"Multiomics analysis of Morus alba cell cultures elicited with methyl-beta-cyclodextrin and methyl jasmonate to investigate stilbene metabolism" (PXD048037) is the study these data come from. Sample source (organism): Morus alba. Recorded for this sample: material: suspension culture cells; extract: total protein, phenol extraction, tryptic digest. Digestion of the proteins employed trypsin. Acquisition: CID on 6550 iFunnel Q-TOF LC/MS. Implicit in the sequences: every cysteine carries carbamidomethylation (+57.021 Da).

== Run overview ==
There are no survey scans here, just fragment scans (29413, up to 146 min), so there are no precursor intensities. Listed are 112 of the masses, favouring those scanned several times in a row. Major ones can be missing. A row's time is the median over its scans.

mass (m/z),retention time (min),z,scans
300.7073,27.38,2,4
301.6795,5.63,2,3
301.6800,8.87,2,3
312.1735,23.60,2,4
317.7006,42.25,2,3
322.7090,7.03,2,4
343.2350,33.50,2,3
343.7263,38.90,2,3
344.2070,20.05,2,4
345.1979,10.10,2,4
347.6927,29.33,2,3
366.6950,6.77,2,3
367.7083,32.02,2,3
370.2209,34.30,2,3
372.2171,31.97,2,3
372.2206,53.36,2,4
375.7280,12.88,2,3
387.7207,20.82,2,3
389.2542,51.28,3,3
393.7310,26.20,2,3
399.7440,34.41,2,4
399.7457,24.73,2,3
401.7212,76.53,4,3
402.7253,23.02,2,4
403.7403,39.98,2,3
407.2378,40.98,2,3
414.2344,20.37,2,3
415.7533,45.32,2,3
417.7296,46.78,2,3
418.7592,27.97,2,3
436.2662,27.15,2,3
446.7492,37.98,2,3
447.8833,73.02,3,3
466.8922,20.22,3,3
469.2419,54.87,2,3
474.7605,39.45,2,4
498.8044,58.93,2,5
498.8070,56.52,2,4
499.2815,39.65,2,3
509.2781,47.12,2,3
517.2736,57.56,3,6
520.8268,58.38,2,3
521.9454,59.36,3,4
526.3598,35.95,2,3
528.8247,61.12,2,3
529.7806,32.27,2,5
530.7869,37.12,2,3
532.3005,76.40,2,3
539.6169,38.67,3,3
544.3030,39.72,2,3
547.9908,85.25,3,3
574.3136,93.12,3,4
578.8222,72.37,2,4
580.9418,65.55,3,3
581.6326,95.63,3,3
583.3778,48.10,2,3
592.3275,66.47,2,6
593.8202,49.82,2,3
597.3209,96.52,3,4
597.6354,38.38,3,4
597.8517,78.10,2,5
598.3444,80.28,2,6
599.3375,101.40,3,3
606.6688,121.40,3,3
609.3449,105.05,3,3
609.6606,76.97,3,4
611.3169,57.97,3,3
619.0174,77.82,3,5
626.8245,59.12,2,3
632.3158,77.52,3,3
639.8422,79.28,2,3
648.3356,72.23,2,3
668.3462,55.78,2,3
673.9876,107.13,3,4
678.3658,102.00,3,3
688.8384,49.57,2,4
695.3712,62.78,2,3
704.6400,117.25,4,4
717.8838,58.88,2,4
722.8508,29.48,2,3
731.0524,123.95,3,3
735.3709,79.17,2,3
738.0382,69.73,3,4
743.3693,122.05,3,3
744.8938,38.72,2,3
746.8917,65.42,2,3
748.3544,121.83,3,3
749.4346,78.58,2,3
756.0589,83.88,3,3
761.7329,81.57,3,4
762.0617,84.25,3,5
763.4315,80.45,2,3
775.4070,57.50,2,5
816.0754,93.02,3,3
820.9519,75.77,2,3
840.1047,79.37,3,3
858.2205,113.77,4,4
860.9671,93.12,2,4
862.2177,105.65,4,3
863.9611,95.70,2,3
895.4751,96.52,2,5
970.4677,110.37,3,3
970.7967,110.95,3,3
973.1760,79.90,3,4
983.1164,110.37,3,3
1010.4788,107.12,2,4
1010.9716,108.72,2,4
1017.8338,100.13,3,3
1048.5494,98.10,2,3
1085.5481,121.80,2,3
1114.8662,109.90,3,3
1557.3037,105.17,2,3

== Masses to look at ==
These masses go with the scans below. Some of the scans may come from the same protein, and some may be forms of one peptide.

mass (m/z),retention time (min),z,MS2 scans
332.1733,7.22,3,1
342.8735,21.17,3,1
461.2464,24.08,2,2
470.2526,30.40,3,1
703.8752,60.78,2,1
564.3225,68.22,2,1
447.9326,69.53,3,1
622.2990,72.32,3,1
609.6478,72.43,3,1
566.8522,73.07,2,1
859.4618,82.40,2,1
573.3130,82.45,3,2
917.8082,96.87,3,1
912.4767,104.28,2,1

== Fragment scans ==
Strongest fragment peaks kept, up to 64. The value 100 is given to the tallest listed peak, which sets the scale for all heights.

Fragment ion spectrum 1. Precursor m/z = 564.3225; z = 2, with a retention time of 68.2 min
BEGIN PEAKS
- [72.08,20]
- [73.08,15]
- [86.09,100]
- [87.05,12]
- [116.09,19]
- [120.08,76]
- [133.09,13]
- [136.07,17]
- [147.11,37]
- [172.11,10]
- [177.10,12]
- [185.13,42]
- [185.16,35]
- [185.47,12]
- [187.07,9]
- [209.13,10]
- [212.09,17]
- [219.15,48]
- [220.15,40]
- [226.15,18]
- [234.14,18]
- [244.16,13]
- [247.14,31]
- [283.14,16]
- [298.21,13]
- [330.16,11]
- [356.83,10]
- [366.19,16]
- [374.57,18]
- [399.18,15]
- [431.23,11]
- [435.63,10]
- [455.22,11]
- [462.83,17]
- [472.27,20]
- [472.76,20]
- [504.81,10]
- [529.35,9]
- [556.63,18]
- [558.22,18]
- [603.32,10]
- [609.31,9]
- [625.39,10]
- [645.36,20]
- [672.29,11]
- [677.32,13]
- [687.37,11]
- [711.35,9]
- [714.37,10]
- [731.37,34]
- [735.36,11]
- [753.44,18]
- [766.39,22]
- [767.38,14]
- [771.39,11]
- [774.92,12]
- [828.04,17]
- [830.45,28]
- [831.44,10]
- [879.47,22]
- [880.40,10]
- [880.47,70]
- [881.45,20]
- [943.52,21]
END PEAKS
Peptide matches:
- LALVQVEMPK | probable
Peak assignments:
mz,ion
86.09,L/I immonium
185.13,b2
147.11,y1
731.37,y6
830.45,y7
943.52,y8
472.27,y8++
72.08,V immonium
753.44,b7
226.15,y2-H2O
366.19,y6++
298.21,b3
244.16,y2
603.32,y5

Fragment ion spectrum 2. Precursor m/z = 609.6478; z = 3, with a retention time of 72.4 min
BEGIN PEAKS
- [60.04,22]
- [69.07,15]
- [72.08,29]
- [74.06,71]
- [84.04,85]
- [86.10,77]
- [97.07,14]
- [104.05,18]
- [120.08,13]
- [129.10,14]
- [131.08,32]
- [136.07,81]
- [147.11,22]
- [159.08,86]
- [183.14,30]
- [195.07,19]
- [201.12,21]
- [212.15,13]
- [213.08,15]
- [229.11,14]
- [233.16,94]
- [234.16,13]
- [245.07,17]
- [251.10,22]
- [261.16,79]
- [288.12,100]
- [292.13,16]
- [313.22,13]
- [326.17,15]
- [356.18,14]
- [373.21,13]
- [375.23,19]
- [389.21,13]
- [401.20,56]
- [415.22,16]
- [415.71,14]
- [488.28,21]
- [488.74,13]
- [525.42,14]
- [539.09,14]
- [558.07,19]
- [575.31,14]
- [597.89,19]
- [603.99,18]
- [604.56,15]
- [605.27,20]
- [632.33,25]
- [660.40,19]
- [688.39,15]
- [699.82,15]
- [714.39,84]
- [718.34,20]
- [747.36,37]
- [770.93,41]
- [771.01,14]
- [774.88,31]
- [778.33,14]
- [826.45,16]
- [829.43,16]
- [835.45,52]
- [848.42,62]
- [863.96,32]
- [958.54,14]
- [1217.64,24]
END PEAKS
Peptide matches:
- LFIGGISYQTDEQSLR | confident
Peak assignments:
mz,ion
233.16,a2
84.04,E-H2O immonium
136.07,Y immonium
261.16,b2
86.10,L/I immonium
74.06,T immonium
848.42,y7
747.36,y6
774.88,y14-H2O++
632.33,y5
60.04,S immonium
488.28,b5
605.27,y10-NH3++
718.34,y13-H2O++
375.23,y3
688.39,b7
415.71,y7-H2O++
488.74,y8++
120.08,F immonium
Apparently also in the isolation window: TGEIPIPYKPDIDIEK [z=3] - y1 147.11, b2 159.08, b3 288.12, b4 401.20, y7 829.43, y10 1217.64

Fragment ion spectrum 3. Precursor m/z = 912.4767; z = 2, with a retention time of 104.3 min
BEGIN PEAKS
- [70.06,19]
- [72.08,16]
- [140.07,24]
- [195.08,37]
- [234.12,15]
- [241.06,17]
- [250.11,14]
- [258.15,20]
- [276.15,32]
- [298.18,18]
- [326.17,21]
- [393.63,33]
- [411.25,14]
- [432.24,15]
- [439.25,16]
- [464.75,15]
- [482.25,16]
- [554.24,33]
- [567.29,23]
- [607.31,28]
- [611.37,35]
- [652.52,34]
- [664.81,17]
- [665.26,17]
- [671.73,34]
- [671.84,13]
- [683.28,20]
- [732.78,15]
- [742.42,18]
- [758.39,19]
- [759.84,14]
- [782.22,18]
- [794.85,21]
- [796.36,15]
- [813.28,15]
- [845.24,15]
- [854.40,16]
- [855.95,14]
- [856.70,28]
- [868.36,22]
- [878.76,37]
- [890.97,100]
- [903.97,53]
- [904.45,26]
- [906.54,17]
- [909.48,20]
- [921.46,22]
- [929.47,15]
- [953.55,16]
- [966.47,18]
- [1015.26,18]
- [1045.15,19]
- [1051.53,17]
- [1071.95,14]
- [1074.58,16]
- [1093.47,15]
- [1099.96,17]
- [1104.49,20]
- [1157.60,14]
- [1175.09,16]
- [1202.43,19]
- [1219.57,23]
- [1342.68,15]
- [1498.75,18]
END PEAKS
Peptide matches: no confident match

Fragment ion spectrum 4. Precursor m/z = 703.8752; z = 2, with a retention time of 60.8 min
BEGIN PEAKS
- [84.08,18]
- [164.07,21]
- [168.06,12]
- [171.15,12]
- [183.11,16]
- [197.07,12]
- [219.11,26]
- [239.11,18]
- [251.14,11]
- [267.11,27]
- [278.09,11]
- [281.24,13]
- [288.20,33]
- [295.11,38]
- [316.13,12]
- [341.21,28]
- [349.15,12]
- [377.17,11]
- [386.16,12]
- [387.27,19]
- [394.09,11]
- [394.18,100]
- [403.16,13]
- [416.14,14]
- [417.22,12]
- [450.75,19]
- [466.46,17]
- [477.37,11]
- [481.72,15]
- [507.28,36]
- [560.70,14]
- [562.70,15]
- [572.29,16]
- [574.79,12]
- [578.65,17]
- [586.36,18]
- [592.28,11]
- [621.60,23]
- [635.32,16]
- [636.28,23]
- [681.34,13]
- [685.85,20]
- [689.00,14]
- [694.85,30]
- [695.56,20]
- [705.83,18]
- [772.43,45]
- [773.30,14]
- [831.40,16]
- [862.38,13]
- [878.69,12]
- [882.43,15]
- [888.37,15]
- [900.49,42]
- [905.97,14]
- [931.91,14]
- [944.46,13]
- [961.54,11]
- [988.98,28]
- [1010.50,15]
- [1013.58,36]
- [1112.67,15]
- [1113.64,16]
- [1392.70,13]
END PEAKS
Peptide matches:
- YMVIQGEAGAVIR | likely
Peak assignments:
mz,ion
394.18,b3
772.43,y8
900.49,y9
295.11,b2
507.28,y10++
1013.58,y10
288.20,y2
341.21,internal VIQ
267.11,a2
387.27,y3
450.75,y9++
586.36,y6
635.32,b5

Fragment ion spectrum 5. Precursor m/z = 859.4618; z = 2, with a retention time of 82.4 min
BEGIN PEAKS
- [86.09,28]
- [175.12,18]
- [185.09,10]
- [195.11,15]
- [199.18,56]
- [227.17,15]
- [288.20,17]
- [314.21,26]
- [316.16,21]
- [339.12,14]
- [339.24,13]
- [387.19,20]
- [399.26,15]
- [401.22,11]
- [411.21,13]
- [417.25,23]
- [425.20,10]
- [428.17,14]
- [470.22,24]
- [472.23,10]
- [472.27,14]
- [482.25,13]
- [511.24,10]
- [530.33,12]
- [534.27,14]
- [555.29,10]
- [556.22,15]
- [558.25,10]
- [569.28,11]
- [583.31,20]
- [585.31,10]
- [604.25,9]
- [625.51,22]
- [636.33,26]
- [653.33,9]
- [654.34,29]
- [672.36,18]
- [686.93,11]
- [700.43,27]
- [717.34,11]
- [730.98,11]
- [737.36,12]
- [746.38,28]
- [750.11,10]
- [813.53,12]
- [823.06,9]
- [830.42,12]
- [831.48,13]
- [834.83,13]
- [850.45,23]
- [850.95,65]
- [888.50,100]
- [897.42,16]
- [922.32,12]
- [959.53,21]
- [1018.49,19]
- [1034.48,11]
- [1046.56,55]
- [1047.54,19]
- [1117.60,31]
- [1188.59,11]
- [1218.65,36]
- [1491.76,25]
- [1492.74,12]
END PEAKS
Peptide matches:
- LISDATASAGMGLIELR | confident
Peak assignments:
mz,ion
888.50,y8
850.95,precursor-NH3++
199.18,a2
1046.56,y10
1218.65,y12
1117.60,y11
654.34,b7-H2O
746.38,y15++
700.43,y6
314.21,b3
1491.76,y15
417.25,y3
850.45,precursor-H2O++
959.53,y9
583.31,b6-H2O
387.19,internal ISDA
1018.49,b11
672.36,b7
175.12,y1
288.20,y2
227.17,b2
831.48,y7
482.25,b5-H2O
530.33,y4
830.42,b9
1188.59,b13

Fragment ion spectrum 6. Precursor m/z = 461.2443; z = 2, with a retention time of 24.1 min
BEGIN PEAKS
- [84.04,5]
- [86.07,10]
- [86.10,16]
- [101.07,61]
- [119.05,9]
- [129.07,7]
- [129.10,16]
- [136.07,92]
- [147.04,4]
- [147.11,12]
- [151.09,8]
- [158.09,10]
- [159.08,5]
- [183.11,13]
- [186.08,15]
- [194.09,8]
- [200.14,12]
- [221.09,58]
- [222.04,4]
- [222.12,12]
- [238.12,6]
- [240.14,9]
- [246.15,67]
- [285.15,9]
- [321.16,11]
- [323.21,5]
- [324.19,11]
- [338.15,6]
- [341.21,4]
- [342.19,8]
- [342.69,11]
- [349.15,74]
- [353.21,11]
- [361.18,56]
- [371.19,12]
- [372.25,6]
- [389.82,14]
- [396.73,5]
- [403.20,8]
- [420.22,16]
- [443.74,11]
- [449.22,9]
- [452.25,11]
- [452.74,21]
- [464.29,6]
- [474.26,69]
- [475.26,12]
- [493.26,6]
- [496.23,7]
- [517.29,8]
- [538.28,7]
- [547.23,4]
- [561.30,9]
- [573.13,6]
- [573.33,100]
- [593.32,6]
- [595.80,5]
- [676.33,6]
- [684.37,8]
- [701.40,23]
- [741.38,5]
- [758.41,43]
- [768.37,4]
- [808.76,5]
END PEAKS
Peptide matches:
- YGQVIDAR | confident
Peak assignments:
mz,ion
573.33,y5
136.07,Y immonium
349.15,b3
474.26,y4
246.15,y2
101.07,Q immonium
221.09,b2
361.18,y3
758.41,y7
701.40,y6
342.69,y6-NH3++
321.16,a3
158.09,y1-NH3
285.15,internal GQV
561.30,b5
684.37,y6-NH3
676.33,b6
741.38,y7-NH3

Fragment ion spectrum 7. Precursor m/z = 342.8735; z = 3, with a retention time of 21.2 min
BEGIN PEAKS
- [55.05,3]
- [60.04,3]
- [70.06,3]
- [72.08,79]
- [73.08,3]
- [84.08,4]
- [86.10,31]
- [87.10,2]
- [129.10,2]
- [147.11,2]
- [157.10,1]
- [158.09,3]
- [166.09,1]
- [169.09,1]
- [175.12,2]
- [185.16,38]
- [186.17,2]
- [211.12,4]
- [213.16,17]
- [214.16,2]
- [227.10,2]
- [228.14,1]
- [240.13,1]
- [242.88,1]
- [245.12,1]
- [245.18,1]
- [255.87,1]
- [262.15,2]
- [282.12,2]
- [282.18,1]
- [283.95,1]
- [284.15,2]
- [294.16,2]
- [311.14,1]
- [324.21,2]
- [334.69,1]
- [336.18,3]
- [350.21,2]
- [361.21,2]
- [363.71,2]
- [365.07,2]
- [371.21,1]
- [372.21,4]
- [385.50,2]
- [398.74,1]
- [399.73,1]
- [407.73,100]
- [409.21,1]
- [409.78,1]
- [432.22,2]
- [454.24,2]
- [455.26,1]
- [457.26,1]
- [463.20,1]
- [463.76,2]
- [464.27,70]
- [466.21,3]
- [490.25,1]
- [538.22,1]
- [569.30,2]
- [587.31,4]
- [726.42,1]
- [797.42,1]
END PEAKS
Peptide matches:
- VLARPEVSR | confident
Peak assignments:
mz,ion
407.73,y7++
72.08,V immonium
464.27,y8++
185.16,a2
86.10,L/I immonium
213.16,b2
372.21,y6++
587.31,y5
158.09,y1-NH3
70.06,P immonium
60.04,S immonium
73.08,V immonium M+1
294.16,y5++
262.15,y2
361.21,y3
569.30,y5-H2O
175.12,y1
227.10,internal PE
454.24,internal ARPE
245.12,y2-NH3
797.42,y7-NH3
490.25,y4
455.26,y8-H2O++

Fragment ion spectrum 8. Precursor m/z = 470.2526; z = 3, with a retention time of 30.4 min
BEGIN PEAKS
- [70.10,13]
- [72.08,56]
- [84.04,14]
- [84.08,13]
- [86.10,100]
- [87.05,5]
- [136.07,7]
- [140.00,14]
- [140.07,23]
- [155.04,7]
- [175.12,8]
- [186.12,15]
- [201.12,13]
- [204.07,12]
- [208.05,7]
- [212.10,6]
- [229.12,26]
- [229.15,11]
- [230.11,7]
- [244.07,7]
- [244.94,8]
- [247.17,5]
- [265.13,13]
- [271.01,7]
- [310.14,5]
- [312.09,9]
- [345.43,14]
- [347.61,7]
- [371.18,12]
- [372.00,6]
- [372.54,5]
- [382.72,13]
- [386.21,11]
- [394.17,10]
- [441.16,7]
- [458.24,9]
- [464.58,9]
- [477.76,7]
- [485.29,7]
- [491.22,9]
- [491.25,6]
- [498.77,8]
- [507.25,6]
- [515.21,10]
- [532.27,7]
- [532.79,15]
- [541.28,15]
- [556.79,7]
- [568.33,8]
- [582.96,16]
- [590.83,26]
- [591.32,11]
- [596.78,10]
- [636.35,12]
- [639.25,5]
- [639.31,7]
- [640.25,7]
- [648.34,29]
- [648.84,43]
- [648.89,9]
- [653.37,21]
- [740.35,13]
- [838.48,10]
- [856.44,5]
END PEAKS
Peptide matches:
- IDVENGKPAVPNR | probable
Peak assignments:
mz,ion
86.10,L/I immonium
72.08,V immonium
648.84,y12++ M+1
648.34,y12++
590.83,y11++
229.12,b2
653.37,y6
532.79,y10-NH3++
186.12,internal GK
541.28,y10++
201.12,a2
382.72,y7-NH3++
636.35,y6-NH3
386.21,y3
838.48,y8
464.58,precursor-NH3+++
485.29,y4
212.10,internal PN

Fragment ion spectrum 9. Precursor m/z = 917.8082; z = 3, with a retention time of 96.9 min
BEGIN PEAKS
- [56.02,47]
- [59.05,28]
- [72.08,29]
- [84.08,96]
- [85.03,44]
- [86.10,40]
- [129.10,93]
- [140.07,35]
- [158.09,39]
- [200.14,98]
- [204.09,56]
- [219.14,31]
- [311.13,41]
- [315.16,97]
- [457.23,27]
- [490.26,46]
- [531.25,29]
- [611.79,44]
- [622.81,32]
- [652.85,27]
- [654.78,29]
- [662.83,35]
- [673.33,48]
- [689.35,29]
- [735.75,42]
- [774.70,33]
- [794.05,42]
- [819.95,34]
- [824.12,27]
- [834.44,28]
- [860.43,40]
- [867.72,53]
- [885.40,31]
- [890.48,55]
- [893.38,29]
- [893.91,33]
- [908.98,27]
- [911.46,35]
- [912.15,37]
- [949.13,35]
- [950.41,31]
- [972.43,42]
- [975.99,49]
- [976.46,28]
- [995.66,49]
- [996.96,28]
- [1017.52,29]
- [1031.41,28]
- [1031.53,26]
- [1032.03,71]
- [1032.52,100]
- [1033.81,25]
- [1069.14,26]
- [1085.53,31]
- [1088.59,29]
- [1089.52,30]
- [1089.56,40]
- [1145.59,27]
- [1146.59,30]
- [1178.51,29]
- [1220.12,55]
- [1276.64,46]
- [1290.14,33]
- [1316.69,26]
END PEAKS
Peptide matches:
- AKDFNILLDDVAITHLSYSPEFSR | probable
Peak assignments:
mz,ion
1032.52,y18++ M+1
200.14,b2
315.16,b3
84.08,K-NH3 immonium
1032.03,y18++
890.48,b16++
1276.64,y22++
611.79,y10++
972.43,y8
86.10,L/I immonium
158.09,y1-NH3
885.40,y7
1085.53,y9
1088.59,y19++
72.08,V immonium
689.35,b6
457.23,internal LLDD
1145.59,b10

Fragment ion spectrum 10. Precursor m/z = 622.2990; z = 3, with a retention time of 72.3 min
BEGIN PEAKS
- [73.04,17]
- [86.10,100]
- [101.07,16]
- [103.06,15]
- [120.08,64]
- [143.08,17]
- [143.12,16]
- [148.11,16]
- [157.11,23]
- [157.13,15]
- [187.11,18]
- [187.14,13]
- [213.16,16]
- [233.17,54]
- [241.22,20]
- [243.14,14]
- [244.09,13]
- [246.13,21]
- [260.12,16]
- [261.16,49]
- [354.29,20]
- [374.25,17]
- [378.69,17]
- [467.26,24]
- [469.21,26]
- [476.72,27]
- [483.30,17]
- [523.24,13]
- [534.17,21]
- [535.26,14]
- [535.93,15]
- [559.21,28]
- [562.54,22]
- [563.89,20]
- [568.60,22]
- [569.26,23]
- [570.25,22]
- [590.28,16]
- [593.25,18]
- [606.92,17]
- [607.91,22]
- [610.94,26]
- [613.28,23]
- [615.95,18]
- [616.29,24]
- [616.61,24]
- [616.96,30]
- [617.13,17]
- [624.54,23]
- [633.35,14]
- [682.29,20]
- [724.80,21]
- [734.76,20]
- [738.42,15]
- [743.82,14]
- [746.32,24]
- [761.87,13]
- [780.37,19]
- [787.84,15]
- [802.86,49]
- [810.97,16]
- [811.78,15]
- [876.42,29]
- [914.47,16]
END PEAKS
Peptide matches: unidentified

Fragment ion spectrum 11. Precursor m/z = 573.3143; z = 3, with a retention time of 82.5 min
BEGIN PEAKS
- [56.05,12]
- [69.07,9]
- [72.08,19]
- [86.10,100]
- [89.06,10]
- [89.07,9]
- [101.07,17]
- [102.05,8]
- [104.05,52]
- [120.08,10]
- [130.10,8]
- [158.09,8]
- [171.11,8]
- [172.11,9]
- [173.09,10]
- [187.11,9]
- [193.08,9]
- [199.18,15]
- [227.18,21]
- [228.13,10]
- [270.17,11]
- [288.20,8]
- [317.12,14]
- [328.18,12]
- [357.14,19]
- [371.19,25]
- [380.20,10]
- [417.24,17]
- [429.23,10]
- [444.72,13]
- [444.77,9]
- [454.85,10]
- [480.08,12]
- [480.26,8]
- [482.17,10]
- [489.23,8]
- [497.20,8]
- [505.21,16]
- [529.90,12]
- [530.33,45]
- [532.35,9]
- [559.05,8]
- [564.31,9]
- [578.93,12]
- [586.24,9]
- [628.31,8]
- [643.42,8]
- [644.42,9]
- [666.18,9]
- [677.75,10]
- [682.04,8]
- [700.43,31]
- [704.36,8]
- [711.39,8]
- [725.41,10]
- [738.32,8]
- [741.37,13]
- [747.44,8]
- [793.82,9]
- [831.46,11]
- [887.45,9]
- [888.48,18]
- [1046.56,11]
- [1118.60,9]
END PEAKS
The same neutral mass as scan 5, at another charge and at about the same time. Recurring here: that scan's b2, y2, y3, y4, y6, y7, y8 and y10.
Peptide matches:
- LISDATASAGMGLIELR | confident
Peak assignments:
mz,ion
86.10,L/I immonium
104.05,M immonium
530.33,y4
700.43,y6
227.18,b2
888.48,y8
417.24,y3
199.18,a2
741.37,b8-H2O
1046.56,y10
831.46,y7
429.23,b4
887.45,b10
171.11,internal GL
288.20,y2
102.05,E immonium
643.42,y5
158.09,y1-NH3

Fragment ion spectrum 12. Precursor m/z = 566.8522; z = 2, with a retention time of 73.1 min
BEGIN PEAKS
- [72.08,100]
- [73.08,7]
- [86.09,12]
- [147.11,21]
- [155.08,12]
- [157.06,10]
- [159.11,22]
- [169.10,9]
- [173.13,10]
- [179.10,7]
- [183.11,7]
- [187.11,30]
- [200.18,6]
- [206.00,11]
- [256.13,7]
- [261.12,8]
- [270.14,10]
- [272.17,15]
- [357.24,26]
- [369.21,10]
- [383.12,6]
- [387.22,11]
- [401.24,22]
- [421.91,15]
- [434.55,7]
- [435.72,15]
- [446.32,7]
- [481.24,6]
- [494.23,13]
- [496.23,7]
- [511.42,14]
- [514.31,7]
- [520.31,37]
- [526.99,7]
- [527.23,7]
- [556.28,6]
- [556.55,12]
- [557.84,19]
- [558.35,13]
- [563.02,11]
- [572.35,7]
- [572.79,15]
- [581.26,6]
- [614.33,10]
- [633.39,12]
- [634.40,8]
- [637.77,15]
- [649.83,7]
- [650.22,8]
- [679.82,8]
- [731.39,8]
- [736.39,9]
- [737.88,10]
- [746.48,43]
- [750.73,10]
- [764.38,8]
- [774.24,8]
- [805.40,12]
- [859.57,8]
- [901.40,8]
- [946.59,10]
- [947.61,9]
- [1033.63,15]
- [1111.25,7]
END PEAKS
Peptide matches:
- VSSILIYPIK | confident
Peak assignments:
mz,ion
72.08,V immonium
746.48,y6
520.31,y4
187.11,b2
357.24,y3
159.11,a2
401.24,internal SSIL
147.11,y1
557.84,precursor-H2O++
1033.63,y9
86.09,L/I immonium
633.39,y5
387.22,b4
946.59,y8
369.21,b4-H2O
169.10,b2-H2O
859.57,y7
261.12,internal YP
256.13,b3-H2O

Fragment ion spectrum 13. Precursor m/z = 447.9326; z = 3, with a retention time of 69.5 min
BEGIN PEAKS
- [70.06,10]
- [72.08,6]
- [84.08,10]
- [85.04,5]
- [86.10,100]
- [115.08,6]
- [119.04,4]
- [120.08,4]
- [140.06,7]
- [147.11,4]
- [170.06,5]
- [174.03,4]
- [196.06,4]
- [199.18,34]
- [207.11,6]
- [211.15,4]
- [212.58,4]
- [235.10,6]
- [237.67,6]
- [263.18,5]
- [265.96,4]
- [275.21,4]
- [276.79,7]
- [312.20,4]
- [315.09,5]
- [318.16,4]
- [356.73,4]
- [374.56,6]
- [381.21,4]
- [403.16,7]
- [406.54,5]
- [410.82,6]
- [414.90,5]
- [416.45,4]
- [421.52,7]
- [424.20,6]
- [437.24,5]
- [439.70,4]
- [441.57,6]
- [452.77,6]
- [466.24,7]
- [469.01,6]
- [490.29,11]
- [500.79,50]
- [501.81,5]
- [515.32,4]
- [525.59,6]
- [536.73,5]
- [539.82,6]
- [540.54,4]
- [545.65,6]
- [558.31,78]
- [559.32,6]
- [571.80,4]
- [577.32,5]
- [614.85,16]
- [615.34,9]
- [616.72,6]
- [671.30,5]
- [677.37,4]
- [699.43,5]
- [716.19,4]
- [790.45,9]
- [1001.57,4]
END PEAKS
Peptide matches:
- LIDPILECLKK | confident
Peak assignments:
mz,ion
86.10,L/I immonium
558.31,y9++
500.79,y8++
199.18,a2
614.85,y10++
70.06,P immonium
790.45,y6
403.16,internal LEC
275.21,y2
211.15,internal PI
147.11,y1
677.37,y5

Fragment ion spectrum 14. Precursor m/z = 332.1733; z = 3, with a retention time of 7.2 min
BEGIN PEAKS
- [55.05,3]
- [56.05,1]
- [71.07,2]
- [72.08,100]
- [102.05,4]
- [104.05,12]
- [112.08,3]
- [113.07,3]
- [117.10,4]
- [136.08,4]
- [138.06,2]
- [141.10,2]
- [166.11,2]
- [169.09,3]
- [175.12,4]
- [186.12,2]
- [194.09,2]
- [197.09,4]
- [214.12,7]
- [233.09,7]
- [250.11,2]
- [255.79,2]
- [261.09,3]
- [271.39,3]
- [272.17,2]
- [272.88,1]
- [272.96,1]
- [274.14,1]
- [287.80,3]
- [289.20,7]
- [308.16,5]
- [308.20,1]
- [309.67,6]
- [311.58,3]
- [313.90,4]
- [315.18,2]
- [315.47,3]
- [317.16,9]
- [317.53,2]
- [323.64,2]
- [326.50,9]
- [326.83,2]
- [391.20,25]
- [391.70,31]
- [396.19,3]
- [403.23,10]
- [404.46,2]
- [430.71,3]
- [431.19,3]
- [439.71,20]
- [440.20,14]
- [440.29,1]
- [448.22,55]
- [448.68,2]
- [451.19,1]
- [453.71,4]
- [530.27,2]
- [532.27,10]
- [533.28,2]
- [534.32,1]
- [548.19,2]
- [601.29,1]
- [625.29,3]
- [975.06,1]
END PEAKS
Peptide matches:
- VNYATDRR | likely
Peak assignments:
mz,ion
72.08,V immonium
448.22,b4
391.20,y6++
439.71,y7-NH3++
214.12,b2
309.67,y5++
136.08,Y immonium
197.09,b2-NH3
175.12,y1
431.19,b4-NH3
186.12,a2
530.27,y4-NH3

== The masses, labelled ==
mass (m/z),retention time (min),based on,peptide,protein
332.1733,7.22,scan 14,VNYATDRR (uncertain),"Glycine-rich RNA-binding protein 2 (W9RRE1), if the peptide is right"
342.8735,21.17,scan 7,VLARPEVSR,Prohibitin (W9S8G3)
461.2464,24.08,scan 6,YGQVIDAR,Glycine-rich RNA-binding protein 2 (W9RRE1)
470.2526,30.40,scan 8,IDVENGKPAVPNR,PAL1
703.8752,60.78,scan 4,YMVIQGEAGAVIR (uncertain),-
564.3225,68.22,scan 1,LALVQVEMPK,MOSC domain-containing protein 2 (W9RLB8)
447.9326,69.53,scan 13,LIDPILECLKK,PAL1
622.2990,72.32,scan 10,unknown,-
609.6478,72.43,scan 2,LFIGGISYQTDEQSLR,Glycine-rich RNA-binding protein 2 (W9RRE1)
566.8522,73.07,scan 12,VSSILIYPIK,MOSC domain-containing protein 2 (W9RLB8)
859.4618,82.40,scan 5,LISDATASAGMGLIELR,Prohibitin (W9S8G3)
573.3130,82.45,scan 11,LISDATASAGMGLIELR,Prohibitin (W9S8G3)
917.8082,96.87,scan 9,AKDFNILLDDVAITHLSYSPEFSR,Prohibitin (W9S8G3)
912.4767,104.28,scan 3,unknown,-

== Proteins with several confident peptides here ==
- Scans 1 and 12: 2 peptides of MOSC domain-containing protein 2 (L484_011558, W9RLB8, Morus notabilis). These scans cover residues 10-19 and 60-69 of its 303 residues.
- Scans 2 and 6: 2 peptides of Glycine-rich RNA-binding protein 2 (L484_007114, W9RRE1, Morus notabilis). These scans cover residues 45-60 and 66-73 of its 277 residues. Scan 14 may belong here too.
- Scans 5, 7, 9 and 11: 3 peptides of Prohibitin (L484_017655, W9S8G3, Morus notabilis). These scans cover residues 99-107, 163-186 and 228-244 of its 279 residues.
- Scans 8 and 13: 2 peptides of Phenylalanine ammonia-lyase (PAL1, A0A0M4KXK5, Morus alba). These scans cover residues 645-657 and 703-713 of its 722 residues.